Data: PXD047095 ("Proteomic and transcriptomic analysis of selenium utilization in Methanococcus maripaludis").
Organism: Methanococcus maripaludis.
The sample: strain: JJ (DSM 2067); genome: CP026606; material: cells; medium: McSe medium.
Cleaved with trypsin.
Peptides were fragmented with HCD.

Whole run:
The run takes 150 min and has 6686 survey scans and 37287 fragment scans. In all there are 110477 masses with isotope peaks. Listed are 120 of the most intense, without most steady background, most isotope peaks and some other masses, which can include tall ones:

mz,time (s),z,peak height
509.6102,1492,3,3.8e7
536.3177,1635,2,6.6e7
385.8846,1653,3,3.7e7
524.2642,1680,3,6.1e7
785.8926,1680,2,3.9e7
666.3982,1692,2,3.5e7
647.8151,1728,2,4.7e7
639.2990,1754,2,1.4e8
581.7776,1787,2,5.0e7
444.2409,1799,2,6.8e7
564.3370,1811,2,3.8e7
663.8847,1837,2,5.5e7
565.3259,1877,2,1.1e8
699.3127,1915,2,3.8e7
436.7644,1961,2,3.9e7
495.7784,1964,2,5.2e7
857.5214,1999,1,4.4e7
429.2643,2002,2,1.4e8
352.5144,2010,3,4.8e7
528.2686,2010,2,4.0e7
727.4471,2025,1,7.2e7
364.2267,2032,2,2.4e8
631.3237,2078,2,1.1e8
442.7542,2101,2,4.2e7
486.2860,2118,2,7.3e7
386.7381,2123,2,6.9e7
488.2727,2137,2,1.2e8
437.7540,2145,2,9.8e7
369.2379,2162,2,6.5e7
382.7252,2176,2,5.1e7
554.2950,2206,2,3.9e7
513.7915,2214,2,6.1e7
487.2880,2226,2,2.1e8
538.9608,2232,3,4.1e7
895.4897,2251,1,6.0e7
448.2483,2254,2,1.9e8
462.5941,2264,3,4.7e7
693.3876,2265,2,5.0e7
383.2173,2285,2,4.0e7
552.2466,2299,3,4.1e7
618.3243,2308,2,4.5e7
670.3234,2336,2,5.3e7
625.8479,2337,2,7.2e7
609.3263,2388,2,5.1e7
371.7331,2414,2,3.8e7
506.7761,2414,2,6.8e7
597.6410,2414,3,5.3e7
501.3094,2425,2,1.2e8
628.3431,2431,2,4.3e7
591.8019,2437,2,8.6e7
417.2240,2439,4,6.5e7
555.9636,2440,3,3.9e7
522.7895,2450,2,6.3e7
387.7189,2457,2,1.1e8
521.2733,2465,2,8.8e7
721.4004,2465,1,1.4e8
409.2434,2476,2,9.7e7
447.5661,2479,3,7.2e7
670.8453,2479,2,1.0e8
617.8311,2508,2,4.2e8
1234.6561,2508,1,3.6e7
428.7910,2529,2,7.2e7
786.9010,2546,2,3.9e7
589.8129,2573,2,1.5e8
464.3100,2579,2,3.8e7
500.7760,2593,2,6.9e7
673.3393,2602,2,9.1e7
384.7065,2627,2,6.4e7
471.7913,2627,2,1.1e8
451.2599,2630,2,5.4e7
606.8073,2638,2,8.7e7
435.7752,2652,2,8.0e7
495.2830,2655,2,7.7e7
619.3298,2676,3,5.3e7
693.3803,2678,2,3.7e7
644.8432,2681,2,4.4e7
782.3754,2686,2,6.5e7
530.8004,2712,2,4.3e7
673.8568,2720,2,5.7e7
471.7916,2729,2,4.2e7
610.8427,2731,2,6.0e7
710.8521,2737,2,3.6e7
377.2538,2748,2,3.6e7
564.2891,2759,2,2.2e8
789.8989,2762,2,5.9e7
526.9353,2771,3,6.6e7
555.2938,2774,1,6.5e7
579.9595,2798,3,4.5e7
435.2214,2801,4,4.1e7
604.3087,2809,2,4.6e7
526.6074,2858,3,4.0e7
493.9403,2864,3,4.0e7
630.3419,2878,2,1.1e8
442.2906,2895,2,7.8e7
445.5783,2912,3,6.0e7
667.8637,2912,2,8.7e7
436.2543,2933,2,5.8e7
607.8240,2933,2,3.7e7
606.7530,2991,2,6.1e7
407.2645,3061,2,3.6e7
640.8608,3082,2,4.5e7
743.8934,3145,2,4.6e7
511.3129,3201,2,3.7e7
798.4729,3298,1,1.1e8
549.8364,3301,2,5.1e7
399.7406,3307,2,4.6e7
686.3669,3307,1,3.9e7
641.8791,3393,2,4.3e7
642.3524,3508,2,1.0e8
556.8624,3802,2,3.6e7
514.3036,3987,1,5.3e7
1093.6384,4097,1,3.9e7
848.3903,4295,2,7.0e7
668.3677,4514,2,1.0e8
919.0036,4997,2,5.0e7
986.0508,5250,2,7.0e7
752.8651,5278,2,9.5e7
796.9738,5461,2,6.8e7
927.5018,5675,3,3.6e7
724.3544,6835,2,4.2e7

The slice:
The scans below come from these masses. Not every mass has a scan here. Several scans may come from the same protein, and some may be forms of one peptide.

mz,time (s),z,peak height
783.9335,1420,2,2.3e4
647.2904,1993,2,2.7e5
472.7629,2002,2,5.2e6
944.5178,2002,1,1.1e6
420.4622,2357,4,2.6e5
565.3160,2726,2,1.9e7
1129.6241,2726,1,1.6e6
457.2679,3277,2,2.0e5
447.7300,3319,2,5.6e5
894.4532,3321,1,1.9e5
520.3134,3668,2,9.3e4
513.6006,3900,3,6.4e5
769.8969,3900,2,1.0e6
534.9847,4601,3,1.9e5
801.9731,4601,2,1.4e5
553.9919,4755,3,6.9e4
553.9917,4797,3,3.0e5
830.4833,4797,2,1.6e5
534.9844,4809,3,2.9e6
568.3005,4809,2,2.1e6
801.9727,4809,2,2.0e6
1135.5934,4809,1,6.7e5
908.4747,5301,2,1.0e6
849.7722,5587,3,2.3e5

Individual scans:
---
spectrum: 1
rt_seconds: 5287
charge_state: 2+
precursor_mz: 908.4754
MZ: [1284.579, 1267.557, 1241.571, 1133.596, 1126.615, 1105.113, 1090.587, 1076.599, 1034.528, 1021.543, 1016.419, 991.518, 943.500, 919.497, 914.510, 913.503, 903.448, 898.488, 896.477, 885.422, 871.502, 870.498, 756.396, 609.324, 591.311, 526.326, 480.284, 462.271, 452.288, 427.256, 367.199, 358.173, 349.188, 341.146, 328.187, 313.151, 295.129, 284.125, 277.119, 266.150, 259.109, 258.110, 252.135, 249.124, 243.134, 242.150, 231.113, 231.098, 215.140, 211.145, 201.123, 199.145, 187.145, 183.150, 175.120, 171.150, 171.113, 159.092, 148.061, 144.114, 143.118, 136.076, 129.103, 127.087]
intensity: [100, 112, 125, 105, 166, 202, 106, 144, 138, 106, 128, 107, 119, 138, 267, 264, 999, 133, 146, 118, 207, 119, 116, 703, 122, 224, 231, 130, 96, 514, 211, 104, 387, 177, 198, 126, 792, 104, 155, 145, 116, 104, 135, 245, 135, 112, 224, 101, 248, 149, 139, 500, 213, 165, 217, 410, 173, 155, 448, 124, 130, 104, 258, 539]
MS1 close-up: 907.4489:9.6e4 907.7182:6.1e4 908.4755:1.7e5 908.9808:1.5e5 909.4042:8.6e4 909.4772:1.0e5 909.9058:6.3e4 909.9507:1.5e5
Call: not identified

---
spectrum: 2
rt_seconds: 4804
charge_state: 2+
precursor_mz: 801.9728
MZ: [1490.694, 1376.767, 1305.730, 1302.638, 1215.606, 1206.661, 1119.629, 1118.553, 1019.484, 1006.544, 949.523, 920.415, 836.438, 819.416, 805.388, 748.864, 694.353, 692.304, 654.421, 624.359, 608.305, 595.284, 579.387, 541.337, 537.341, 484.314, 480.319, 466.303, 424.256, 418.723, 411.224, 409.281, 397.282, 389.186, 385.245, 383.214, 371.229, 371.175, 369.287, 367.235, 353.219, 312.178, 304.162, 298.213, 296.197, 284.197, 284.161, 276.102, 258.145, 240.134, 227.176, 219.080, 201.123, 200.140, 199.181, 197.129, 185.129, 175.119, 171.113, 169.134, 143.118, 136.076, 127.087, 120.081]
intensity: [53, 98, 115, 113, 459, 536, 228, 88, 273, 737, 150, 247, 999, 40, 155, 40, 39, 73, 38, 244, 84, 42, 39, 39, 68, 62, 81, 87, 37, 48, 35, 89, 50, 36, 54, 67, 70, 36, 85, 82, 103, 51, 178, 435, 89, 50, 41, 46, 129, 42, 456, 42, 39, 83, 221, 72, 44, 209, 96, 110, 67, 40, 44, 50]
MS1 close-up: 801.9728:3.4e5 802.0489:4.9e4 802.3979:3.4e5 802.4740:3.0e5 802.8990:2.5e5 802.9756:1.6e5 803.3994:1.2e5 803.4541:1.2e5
Call: LLAVSLGLPDQIAHR - 99%
Source protein: a variant or close relative of GMP synthase [glutamine-hydrolyzing] subunit B (guaAB, A6VFI6)
Annotated peaks:
m/z 143.118: int. AV-CO
m/z 171.113: int. AV
m/z 175.119: y_1
m/z 185.129: int. LA
m/z 199.181: a_2
m/z 201.123: int. SL
m/z 227.176: b_2
m/z 240.134: int. AVS-H2O
m/z 258.145: int. AVS
m/z 284.197: int. LAV
m/z 298.213: b_3
m/z 312.178: y_2
m/z 369.287: a_4
m/z 371.229: int. LAVS
m/z 383.214: y_3
m/z 397.282: b_4
m/z 418.723: y_7++
m/z 466.303: b_5-H2O
m/z 484.314: b_5
m/z 579.387: b_6-H2O
m/z 624.359: y_5
m/z 654.421: b_7
m/z 819.416: y_7-NH3
m/z 836.438: y_7
m/z 949.523: y_8
m/z 1006.544: y_9
m/z 1119.629: y_10
m/z 1206.661: y_11
m/z 1305.730: y_12
m/z 1376.767: y_13

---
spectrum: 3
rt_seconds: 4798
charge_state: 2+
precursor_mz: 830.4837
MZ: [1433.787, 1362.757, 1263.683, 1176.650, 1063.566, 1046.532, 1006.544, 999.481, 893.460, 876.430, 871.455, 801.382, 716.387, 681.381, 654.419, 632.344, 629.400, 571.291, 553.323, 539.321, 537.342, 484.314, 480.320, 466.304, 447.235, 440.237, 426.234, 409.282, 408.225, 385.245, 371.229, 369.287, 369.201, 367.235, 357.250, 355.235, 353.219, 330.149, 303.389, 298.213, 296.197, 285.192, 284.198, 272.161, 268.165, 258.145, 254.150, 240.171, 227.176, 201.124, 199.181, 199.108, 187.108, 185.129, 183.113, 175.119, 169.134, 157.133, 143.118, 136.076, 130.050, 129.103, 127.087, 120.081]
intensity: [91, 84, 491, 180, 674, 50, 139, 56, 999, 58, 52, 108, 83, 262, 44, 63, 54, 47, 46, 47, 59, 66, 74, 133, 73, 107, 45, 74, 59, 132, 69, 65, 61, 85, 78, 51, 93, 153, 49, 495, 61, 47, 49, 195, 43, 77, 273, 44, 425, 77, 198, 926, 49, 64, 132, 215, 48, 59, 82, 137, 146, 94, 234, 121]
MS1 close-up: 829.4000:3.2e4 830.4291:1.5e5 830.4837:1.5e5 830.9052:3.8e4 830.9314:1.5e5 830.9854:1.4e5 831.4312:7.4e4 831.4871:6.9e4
Relative to scan 2, the neutral mass is about 57.02 Da heavier. Recurring here: scan 2's b_2, b_3, b_5, b_7 and y_1. Shifted by that mass, divided by the ion's charge: that scan's y_2 to 369.201, y_3 to 440.237, y_5 to 681.381, y_7 to 893.460, y_7++ to 447.235.
Call: LLAVSLGLPDQIAH[Carbamidomethyl]R - 90%
Source protein: a variant or close relative of GMP synthase [glutamine-hydrolyzing] subunit B (guaAB, A6VFI6)
Annotated peaks:
m/z 157.133: int. LA-CO
m/z 175.119: y_1
m/z 183.113: int. SL-H2O
m/z 185.129: int. LA
m/z 187.108: int. VS
m/z 199.181: a_2
m/z 201.124: int. SL
m/z 227.176: b_2
m/z 258.145: int. AVS
m/z 268.165: int. GLP
m/z 284.198: int. LAV
m/z 298.213: b_3
m/z 369.201: y_2
m/z 371.229: int. LAVS
m/z 440.237: y_3
m/z 447.235: y_7++
m/z 466.304: b_5-H2O
m/z 484.314: b_5
m/z 553.323: y_4
m/z 632.344: y_11++
m/z 654.419: b_7
m/z 681.381: y_5
m/z 876.430: y_7-NH3
m/z 893.460: y_7
m/z 1006.544: y_8
m/z 1046.532: y_9-NH3
m/z 1063.566: y_9
m/z 1176.650: y_10
m/z 1263.683: y_11
m/z 1362.757: y_12
m/z 1433.787: y_13

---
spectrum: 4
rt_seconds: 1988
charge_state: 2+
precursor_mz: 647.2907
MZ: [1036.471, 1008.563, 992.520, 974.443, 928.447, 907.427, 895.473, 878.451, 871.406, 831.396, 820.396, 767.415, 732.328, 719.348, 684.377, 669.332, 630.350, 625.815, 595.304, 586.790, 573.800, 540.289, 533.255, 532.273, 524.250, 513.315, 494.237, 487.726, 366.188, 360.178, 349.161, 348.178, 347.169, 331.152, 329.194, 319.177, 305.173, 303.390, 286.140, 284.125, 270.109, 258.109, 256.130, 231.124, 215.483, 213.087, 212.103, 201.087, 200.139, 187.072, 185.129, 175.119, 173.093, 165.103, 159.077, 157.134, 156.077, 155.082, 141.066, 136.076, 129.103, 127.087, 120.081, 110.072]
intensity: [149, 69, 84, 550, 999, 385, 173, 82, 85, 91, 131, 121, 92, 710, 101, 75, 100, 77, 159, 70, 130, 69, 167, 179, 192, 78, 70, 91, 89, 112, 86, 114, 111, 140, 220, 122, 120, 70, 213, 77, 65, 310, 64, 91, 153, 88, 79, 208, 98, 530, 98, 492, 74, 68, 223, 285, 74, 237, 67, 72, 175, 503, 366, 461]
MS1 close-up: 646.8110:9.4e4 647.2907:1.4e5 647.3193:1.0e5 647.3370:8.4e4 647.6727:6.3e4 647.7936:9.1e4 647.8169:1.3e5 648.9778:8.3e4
Call: DAAESTPQFGDR - 99%
Source protein: Delta-aminolevulinic acid dehydratase (HNP85_000968, A0A7J9S0D7)
Annotated peaks:
m/z 120.081: immonium F
m/z 159.077: a_2
m/z 175.119: y_1
m/z 187.072: b_2
m/z 258.109: b_3
m/z 286.140: int. STP
m/z 347.169: y_3
m/z 360.178: y_6++
m/z 494.237: y_4
m/z 719.348: y_6
m/z 820.396: y_7
m/z 907.427: y_8
m/z 1036.471: y_9

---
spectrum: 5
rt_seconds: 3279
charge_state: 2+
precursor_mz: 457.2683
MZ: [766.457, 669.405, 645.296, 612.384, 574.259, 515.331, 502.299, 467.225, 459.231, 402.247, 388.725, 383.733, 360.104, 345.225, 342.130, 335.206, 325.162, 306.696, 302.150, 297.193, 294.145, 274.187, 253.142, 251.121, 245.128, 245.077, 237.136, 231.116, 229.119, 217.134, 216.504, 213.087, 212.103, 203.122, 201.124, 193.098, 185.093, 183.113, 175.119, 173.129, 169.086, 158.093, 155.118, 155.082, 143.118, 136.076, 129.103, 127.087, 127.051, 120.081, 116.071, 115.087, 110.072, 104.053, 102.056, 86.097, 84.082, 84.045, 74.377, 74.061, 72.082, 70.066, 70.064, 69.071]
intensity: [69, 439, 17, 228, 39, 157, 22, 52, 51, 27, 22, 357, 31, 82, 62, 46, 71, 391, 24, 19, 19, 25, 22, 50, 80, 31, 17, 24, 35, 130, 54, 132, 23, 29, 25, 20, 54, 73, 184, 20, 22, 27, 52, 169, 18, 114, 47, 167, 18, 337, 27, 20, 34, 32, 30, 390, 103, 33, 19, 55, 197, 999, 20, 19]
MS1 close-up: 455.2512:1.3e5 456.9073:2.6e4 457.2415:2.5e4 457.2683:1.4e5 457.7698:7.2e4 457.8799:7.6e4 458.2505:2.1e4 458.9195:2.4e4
Call: FPGPGLAVR - 99%
Source protein: GMP synthase [glutamine-hydrolyzing] subunit B (guaAB, A6VFI6)
Annotated peaks:
m/z 70.066: immonium P
m/z 72.082: immonium V
m/z 86.097: immonium L/I
m/z 120.081: immonium F
m/z 127.087: int. PG-CO
m/z 155.082: int. PG
m/z 158.093: y_1-NH3
m/z 175.119: y_1
m/z 212.103: int. GPG
m/z 217.134: a_2
m/z 245.128: b_2
m/z 274.187: y_2
m/z 302.150: b_3
m/z 306.696: y_6++
m/z 335.206: y_7++
m/z 345.225: y_3
m/z 383.733: y_8++
m/z 515.331: y_5
m/z 612.384: y_6
m/z 669.405: y_7
m/z 766.457: y_8

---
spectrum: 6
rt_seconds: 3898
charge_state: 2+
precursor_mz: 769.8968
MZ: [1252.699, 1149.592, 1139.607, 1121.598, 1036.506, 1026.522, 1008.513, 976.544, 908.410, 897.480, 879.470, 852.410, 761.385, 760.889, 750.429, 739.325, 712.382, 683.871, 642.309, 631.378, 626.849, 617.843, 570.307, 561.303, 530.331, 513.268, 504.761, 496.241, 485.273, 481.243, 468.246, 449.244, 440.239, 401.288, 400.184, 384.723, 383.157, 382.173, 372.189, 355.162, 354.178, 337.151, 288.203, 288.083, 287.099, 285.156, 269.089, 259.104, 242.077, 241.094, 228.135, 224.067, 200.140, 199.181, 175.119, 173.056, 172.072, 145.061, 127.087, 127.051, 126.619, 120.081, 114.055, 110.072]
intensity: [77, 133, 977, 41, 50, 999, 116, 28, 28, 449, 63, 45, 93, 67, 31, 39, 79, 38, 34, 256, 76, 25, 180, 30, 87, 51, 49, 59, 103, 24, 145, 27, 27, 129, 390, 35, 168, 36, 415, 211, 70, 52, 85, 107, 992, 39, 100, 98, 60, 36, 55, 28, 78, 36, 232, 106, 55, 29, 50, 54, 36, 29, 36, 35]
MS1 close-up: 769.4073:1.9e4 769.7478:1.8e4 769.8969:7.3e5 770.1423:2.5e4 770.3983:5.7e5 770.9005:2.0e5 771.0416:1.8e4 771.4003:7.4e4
Call: N[Deamidated]GNIIEEHTEILR - 99%
Source protein: S-layer protein (TIGR01564 family) (HNP94_001249, A0A2L1C8X5)
Annotated peaks:
m/z 110.072: immonium H
m/z 145.061: a_2
m/z 172.072: int. GN
m/z 173.056: b_2
m/z 175.119: y_1
m/z 200.140: int. NI-CO
m/z 228.135: int. NI
m/z 259.104: a_3
m/z 269.089: b_3-H2O
m/z 285.156: int. GNI
m/z 287.099: b_3
m/z 288.203: y_2
m/z 372.189: a_4
m/z 382.173: b_4-H2O
m/z 383.157: b_4-NH3
m/z 384.723: y_6++
m/z 400.184: b_4
m/z 401.288: y_3
m/z 440.239: y_7-H2O++
m/z 449.244: y_7++
m/z 481.243: int. HTEI
m/z 485.273: a_5
m/z 496.241: b_5-NH3
m/z 504.761: y_8-H2O++
m/z 513.268: b_5
m/z 530.331: y_4
m/z 561.303: y_9-H2O++
m/z 570.307: y_9++
m/z 617.843: y_10-H2O++
m/z 626.849: y_10++
m/z 631.378: y_5
m/z 642.309: b_6
m/z 683.871: y_11++
m/z 712.382: y_12++
m/z 750.429: y_6-H2O
m/z 760.889: parent-H2O++
m/z 761.385: parent-NH3++
m/z 879.470: y_7-H2O
m/z 897.480: y_7
m/z 908.410: b_8
m/z 1008.513: y_8-H2O
m/z 1026.522: y_8
m/z 1121.598: y_9-H2O
m/z 1139.607: y_9
m/z 1252.699: y_10

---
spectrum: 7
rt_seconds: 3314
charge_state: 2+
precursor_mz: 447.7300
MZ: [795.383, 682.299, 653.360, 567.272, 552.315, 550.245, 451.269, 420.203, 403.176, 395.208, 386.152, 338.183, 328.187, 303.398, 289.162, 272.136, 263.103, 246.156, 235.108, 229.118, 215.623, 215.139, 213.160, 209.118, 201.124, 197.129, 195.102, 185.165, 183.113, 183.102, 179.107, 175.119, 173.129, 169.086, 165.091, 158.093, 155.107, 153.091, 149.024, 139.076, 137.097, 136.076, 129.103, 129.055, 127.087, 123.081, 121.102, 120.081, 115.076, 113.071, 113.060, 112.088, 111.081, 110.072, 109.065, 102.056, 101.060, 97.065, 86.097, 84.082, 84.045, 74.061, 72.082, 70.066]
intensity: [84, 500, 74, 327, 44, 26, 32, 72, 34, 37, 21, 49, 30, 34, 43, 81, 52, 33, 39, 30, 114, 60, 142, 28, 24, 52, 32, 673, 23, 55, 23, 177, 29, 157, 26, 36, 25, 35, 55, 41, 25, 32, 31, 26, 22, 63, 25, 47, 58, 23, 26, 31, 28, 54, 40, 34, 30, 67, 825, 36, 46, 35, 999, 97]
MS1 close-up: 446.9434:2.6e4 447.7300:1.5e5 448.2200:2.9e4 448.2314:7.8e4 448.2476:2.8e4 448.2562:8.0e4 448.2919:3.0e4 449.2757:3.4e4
Call: VLDFMNR - 99%
Source protein: Methanogenesis marker 17 protein (H0S71_08310, A0A7J9S1E9)
Annotated peaks:
m/z 72.082: immonium V
m/z 86.097: immonium L/I
m/z 112.088: immonium R-NH3
m/z 120.081: immonium F
m/z 158.093: y_1-NH3
m/z 175.119: y_1
m/z 185.165: a_2
m/z 201.124: int. LD-CO
m/z 213.160: b_2
m/z 229.118: int. LD
m/z 235.108: int. DF-CO
m/z 263.103: int. DF
m/z 272.136: y_2-NH3
m/z 289.162: y_2
m/z 328.187: b_3
m/z 403.176: y_3-NH3
m/z 420.203: y_3
m/z 550.245: y_4-NH3
m/z 567.272: y_4
m/z 682.299: y_5
m/z 795.383: y_6

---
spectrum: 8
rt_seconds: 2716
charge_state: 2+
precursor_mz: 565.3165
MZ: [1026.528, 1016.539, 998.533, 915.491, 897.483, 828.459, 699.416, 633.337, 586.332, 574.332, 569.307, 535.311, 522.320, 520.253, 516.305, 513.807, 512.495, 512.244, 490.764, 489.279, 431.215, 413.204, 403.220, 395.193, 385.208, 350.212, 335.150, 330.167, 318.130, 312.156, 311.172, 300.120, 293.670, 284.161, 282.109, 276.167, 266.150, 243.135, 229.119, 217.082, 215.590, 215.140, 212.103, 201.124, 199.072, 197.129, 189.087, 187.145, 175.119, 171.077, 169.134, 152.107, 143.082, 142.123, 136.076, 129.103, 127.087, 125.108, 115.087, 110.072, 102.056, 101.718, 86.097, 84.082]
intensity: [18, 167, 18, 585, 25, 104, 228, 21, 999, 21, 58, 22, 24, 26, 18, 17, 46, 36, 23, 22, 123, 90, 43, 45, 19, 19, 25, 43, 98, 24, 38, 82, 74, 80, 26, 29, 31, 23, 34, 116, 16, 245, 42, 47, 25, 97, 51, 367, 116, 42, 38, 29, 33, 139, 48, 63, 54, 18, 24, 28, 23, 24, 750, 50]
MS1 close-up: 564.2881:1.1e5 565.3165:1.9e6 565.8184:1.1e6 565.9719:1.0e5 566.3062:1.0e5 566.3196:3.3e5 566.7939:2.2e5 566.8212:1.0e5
Call: ITSEIPNVTR - 99%
Source protein: GMP synthase [glutamine-hydrolyzing] subunit B (guaAB, A6VFI6)
Annotated peaks:
m/z 86.097: immonium L/I
m/z 102.056: immonium E
m/z 171.077: int. TS-H2O
m/z 175.119: y_1
m/z 187.145: a_2
m/z 189.087: int. TS
m/z 197.129: b_2-H2O
m/z 199.072: int. SE-H2O
m/z 201.124: int. VT
m/z 212.103: int. PN
m/z 215.140: b_2
m/z 217.082: int. SE
m/z 243.135: int. EI
m/z 276.167: y_2
m/z 284.161: b_3-H2O
m/z 293.670: y_5++
m/z 300.120: int. TSE-H2O
m/z 311.172: int. PNV
m/z 312.156: int. SEI-H2O
m/z 318.130: int. TSE
m/z 330.167: int. SEI
m/z 350.212: y_6++
m/z 403.220: a_4
m/z 413.204: b_4-H2O
m/z 431.215: b_4
m/z 489.279: y_4
m/z 569.307: y_5-NH3
m/z 586.332: y_5
m/z 699.416: y_6
m/z 828.459: y_7
m/z 897.483: y_8-H2O
m/z 915.491: y_8
m/z 998.533: y_9-H2O
m/z 1016.539: y_9

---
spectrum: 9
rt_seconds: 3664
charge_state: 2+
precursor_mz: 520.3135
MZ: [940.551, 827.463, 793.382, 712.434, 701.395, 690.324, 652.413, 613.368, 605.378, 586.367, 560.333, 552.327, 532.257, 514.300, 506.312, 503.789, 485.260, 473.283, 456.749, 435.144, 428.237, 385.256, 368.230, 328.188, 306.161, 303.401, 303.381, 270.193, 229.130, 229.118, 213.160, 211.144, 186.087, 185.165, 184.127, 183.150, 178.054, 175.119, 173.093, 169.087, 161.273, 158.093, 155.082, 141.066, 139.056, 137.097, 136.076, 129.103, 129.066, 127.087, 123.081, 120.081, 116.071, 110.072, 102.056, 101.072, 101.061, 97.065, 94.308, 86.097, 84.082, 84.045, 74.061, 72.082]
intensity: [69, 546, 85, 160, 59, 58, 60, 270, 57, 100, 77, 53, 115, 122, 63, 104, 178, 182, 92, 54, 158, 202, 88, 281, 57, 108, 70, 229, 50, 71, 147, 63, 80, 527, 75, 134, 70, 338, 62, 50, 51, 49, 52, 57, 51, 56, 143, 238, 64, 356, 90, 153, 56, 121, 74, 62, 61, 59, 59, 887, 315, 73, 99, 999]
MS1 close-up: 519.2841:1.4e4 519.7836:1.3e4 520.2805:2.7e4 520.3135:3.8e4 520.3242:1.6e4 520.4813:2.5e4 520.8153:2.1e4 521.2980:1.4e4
Call: VLDVVEPLR - 99%
Source protein: GMP synthase [glutamine-hydrolyzing] subunit B (guaAB, A6VFI6)
Annotated peaks:
m/z 72.082: immonium V
m/z 84.045: immonium E-H2O
m/z 86.097: immonium L/I
m/z 102.056: immonium E
m/z 158.093: y_1-NH3
m/z 175.119: y_1
m/z 183.150: int. PL-CO
m/z 185.165: a_2
m/z 211.144: int. PL
m/z 213.160: b_2
m/z 229.118: int. LD
m/z 270.193: y_2-H2O
m/z 328.188: b_3
m/z 368.230: y_3-NH3
m/z 385.256: y_3
m/z 514.300: y_4
m/z 613.368: y_5
m/z 712.434: y_6
m/z 827.463: y_7
m/z 940.551: y_8

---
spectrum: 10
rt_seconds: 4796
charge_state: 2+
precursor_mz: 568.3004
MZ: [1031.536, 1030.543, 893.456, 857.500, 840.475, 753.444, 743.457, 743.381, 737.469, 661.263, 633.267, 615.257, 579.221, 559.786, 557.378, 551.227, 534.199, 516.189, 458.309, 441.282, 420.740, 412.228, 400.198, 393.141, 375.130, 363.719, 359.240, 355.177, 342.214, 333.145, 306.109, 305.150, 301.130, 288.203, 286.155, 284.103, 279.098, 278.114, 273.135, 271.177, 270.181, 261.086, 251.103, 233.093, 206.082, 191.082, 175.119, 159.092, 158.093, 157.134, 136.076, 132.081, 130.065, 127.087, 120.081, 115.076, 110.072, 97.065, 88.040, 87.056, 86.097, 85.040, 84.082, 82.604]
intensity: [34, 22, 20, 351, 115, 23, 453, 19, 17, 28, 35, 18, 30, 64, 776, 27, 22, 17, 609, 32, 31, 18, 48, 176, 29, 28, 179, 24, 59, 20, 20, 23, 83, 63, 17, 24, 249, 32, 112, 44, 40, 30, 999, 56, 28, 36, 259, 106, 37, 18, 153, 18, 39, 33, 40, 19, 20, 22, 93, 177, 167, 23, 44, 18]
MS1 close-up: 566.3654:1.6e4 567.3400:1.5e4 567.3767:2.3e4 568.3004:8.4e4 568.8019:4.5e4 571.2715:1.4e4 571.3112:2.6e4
Call: DYNWVVALR - 99%
Source protein: GMP synthase [glutamine-hydrolyzing] subunit B (guaAB, A6VFI6)
Annotated peaks:
m/z 86.097: immonium L/I
m/z 87.056: immonium N
m/z 88.040: a_1
m/z 136.076: immonium Y
m/z 158.093: y_1-NH3
m/z 159.092: immonium W
m/z 175.119: y_1
m/z 251.103: a_2
m/z 261.086: b_2-H2O
m/z 270.181: int. VVA
m/z 271.177: y_2-NH3
m/z 273.135: int. NW-CO
m/z 278.114: int. YN
m/z 279.098: b_2
m/z 286.155: int. WV
m/z 288.203: y_2
m/z 301.130: int. NW
m/z 342.214: y_3-NH3
m/z 359.240: y_3
m/z 363.719: y_6-NH3++
m/z 375.130: b_3-H2O
m/z 393.141: b_3
m/z 400.198: int. NWV
m/z 420.740: y_7-NH3++
m/z 441.282: y_4-NH3
m/z 458.309: y_4
m/z 551.227: a_4
m/z 557.378: y_5
m/z 559.786: parent-NH3++
m/z 579.221: b_4
m/z 661.263: b_5-NH3
m/z 743.457: y_6
m/z 840.475: y_7-NH3
m/z 857.500: y_7

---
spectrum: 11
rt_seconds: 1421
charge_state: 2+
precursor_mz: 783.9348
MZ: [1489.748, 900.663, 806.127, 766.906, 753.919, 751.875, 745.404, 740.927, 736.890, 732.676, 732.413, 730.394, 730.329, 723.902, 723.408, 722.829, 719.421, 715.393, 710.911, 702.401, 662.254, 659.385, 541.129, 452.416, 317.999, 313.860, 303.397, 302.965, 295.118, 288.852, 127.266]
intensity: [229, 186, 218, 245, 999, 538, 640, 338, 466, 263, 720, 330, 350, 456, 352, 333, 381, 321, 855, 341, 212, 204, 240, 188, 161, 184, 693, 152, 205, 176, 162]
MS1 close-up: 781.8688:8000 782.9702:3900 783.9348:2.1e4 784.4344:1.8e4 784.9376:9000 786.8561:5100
Call: unknown

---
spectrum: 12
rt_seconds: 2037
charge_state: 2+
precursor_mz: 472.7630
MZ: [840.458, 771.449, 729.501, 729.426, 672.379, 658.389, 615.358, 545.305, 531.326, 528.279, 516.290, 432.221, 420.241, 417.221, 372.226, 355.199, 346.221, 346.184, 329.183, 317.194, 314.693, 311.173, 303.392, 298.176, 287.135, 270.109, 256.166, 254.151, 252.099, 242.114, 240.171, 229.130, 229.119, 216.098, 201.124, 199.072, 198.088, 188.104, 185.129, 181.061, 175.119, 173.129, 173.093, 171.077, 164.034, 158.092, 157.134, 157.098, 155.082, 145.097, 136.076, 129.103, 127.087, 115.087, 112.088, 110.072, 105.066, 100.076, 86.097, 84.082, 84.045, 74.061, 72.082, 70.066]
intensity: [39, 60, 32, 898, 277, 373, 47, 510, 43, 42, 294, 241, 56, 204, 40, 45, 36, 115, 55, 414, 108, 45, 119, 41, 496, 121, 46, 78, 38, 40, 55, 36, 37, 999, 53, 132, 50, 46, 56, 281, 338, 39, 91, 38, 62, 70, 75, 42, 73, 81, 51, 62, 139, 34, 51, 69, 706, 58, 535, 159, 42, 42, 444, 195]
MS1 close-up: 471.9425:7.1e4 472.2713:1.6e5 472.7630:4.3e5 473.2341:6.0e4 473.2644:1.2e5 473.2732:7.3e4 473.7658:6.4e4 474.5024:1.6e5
Call: SQAILDAAR - 99%
Source protein: UPF0201 protein HNP85_000779 (HNP85_000779, A0A8T4GZW6)
Annotated peaks:
m/z 84.045: immonium Q-NH3
m/z 86.097: immonium L/I
m/z 112.088: immonium R-NH3
m/z 157.134: int. AI-CO
m/z 158.092: y_1-NH3
m/z 175.119: y_1
m/z 185.129: int. AI
m/z 188.104: a_2
m/z 198.088: b_2-H2O
m/z 199.072: b_2-NH3
m/z 201.124: int. LD-CO
m/z 216.098: b_2
m/z 229.119: int. LD
m/z 229.130: y_2-NH3
m/z 270.109: b_3-NH3
m/z 287.135: b_3
m/z 317.194: y_3
m/z 420.241: y_8-H2O++
m/z 432.221: y_4
m/z 528.279: y_5-NH3
m/z 545.305: y_5
m/z 658.389: y_6
m/z 729.426: y_7
m/z 840.458: y_8-NH3

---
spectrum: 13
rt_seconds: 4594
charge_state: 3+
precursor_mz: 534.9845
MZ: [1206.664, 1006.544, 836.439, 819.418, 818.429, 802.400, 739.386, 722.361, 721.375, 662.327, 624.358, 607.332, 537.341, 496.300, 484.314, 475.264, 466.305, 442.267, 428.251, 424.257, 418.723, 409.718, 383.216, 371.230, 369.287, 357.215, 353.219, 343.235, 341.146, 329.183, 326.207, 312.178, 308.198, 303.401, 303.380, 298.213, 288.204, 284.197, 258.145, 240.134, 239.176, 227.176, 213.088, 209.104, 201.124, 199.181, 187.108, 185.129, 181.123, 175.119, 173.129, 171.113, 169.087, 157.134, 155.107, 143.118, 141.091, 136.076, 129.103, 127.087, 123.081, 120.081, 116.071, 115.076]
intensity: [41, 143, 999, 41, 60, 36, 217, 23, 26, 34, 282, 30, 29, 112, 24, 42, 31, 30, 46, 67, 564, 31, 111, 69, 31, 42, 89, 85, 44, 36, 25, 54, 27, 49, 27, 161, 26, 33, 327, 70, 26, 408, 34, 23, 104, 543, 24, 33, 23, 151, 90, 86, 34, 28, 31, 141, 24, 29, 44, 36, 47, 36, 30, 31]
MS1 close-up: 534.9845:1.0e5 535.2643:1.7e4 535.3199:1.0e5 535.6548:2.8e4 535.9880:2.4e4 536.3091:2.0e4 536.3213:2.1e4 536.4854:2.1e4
The same neutral mass as scan 2, at another charge, but 4 min earlier. Shared peaks include that scan's y_1, y_2, y_3, y_5, y_7, y_7++, y_9 and y_11.
Call: LLAVSLGLPDQIAHR - 99%
Source protein: a variant or close relative of GMP synthase [glutamine-hydrolyzing] subunit B (guaAB, A6VFI6)
Annotated peaks:
m/z 143.118: int. AV-CO
m/z 157.134: int. LA-CO
m/z 171.113: int. AV
m/z 173.129: int. SL-CO
m/z 175.119: y_1
m/z 185.129: int. LA
m/z 187.108: int. VS
m/z 199.181: a_2
m/z 201.124: int. SL
m/z 209.104: int. AH
m/z 213.088: int. PD
m/z 227.176: b_2
m/z 240.134: int. AVS-H2O
m/z 258.145: int. AVS
m/z 284.197: int. LAV
m/z 298.213: b_3
m/z 312.178: y_2
m/z 341.146: int. PDQ
m/z 357.215: int. VSLG
m/z 371.230: int. LAVS
m/z 383.216: y_3
m/z 409.718: y_7-H2O++
m/z 418.723: y_7++
m/z 466.305: b_5-H2O
m/z 475.264: y_8++
m/z 484.314: b_5
m/z 496.300: y_4
m/z 607.332: y_5-NH3
m/z 624.358: y_5
m/z 662.327: int. PDQIAH
m/z 721.375: y_6-H2O
m/z 722.361: y_6-NH3
m/z 739.386: y_6
m/z 818.429: y_7-H2O
m/z 819.418: y_7-NH3
m/z 836.439: y_7
m/z 1006.544: y_9
m/z 1206.664: y_11

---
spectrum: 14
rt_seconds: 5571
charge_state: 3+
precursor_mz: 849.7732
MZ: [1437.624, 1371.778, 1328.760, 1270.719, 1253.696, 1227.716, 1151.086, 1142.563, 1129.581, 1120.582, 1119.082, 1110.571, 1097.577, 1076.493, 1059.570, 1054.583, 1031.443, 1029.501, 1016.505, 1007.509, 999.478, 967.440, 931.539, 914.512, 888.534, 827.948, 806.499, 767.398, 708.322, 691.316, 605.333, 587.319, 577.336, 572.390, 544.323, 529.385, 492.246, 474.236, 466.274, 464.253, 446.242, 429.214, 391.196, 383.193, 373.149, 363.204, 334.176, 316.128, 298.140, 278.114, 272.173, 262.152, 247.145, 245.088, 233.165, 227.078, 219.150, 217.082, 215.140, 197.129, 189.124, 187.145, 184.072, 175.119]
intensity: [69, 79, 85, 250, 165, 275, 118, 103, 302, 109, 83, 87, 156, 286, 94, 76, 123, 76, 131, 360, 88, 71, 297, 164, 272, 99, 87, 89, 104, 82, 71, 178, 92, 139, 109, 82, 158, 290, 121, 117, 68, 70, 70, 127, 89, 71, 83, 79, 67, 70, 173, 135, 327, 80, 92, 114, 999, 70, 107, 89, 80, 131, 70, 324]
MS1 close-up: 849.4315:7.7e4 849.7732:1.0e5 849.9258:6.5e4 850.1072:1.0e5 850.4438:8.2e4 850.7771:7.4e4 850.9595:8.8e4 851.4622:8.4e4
Call: FVSSLDAM[Oxidation]TAHTPEIPFDLIK[Carbamyl]R - 40%
Source protein: GMP synthase [glutamine-hydrolyzing] subunit B (guaAB, A6VFI6), if the peptide is right
Annotated peaks:
m/z 175.119: y_1
m/z 219.150: a_2
m/z 247.145: b_2
m/z 334.176: b_3
m/z 466.274: y_7++
m/z 572.390: y_4
m/z 914.512: y_7-NH3
m/z 931.539: y_7
m/z 1007.509: y_17++
m/z 1119.082: y_20-CH4SO++
m/z 1142.563: y_20-NH3++
m/z 1151.086: y_20++
m/z 1253.696: y_10-NH3
m/z 1270.719: y_10
m/z 1371.778: y_11

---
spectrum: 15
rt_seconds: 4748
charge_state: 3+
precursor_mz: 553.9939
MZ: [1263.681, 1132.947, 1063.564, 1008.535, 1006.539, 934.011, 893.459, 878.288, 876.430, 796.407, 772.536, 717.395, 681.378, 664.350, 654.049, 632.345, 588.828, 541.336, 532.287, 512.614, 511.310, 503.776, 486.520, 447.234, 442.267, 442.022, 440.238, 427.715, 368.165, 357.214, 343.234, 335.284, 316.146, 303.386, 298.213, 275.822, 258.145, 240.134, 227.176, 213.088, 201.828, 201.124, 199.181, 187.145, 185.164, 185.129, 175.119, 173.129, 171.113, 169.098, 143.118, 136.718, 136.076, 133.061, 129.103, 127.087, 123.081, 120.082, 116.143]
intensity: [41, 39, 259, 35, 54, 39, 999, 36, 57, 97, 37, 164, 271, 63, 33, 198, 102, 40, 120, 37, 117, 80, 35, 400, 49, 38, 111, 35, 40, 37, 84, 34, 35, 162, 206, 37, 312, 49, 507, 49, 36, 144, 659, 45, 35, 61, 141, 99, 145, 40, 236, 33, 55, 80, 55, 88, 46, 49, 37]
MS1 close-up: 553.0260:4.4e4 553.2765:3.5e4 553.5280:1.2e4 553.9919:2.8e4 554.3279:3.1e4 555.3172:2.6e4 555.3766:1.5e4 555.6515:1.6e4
The same neutral mass as scan 3, in a different charge state. The peaks in common include scan 3's y_3, y_5, y_7, y_7++, y_8, y_9, y_11 and y_11++.
Call: LLAVSLGLPDQIAH[Carbamidomethyl]R - 75%
Source protein: a variant or close relative of GMP synthase [glutamine-hydrolyzing] subunit B (guaAB, A6VFI6), if the peptide is right
Annotated peaks:
m/z 143.118: int. AV-CO
m/z 171.113: int. AV
m/z 173.129: int. SL-CO
m/z 175.119: y_1
m/z 185.129: int. LA
m/z 199.181: a_2
m/z 201.124: int. SL
m/z 213.088: int. PD
m/z 227.176: b_2
m/z 240.134: int. AVS-H2O
m/z 258.145: int. AVS
m/z 298.213: b_3
m/z 357.214: int. VSLG
m/z 440.238: y_3
m/z 447.234: y_7++
m/z 503.776: y_8++
m/z 532.287: y_9++
m/z 588.828: y_10++
m/z 632.345: y_11++
m/z 664.350: y_5-NH3
m/z 681.378: y_5
m/z 717.395: y_13++
m/z 796.407: y_6
m/z 876.430: y_7-NH3
m/z 893.459: y_7
m/z 1006.539: y_8
m/z 1063.564: y_9
m/z 1263.681: y_11

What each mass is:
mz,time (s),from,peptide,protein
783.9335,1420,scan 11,unknown,-
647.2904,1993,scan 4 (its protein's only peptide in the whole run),DAAESTPQFGDR,Delta-aminolevulinic acid dehydratase (A0A7J9S0D7) (rests on one peptide)
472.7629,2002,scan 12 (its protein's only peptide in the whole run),SQAILDAAR,UPF0201 protein HNP85_000779 (A0A8T4GZW6) (rests on one peptide)
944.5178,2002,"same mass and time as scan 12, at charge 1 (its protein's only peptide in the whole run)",SQAILDAAR,UPF0201 protein HNP85_000779 (A0A8T4GZW6) (rests on one peptide)
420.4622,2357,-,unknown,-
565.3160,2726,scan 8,ITSEIPNVTR,guaAB
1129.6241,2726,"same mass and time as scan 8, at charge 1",ITSEIPNVTR,guaAB
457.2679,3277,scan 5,FPGPGLAVR,guaAB
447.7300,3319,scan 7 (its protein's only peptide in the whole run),VLDFMNR,Methanogenesis marker 17 protein (A0A7J9S1E9) (rests on one peptide)
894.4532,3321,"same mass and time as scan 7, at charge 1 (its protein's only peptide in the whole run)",VLDFMNR,Methanogenesis marker 17 protein (A0A7J9S1E9) (rests on one peptide)
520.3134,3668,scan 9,VLDVVEPLR,guaAB
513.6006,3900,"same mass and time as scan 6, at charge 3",N[Deamidated]GNIIEEHTEILR,S-layer protein (TIGR01564 family) (A0A2L1C8X5)
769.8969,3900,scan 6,N[Deamidated]GNIIEEHTEILR,S-layer protein (TIGR01564 family) (A0A2L1C8X5)
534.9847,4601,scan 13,LLAVSLGLPDQIAHR,a variant or close relative of guaAB
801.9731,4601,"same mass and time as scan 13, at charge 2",LLAVSLGLPDQIAHR,a variant or close relative of guaAB
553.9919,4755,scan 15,LLAVSLGLPDQIAH[Carbamidomethyl]R (uncertain),"a variant or close relative of guaAB, if the peptide is right"
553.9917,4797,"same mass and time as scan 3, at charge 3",LLAVSLGLPDQIAH[Carbamidomethyl]R,a variant or close relative of guaAB
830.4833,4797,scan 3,LLAVSLGLPDQIAH[Carbamidomethyl]R,a variant or close relative of guaAB
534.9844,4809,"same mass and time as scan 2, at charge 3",LLAVSLGLPDQIAHR,a variant or close relative of guaAB
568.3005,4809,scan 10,DYNWVVALR,guaAB
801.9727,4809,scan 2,LLAVSLGLPDQIAHR,a variant or close relative of guaAB
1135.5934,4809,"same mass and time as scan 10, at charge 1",DYNWVVALR,guaAB
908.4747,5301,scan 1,unknown,-
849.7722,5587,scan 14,FVSSLDAM[Oxidation]TAHTPEIPFDLIK[Carbamyl]R (only a guess),"guaAB, if the peptide is right"

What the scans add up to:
- Scans 2, 3, 5, 8, 9, 10 and 13: 5 peptides of GMP synthase [glutamine-hydrolyzing] subunit B (guaAB, A6VFI6) or of its close relatives. Scans 14 and 15 may belong here too.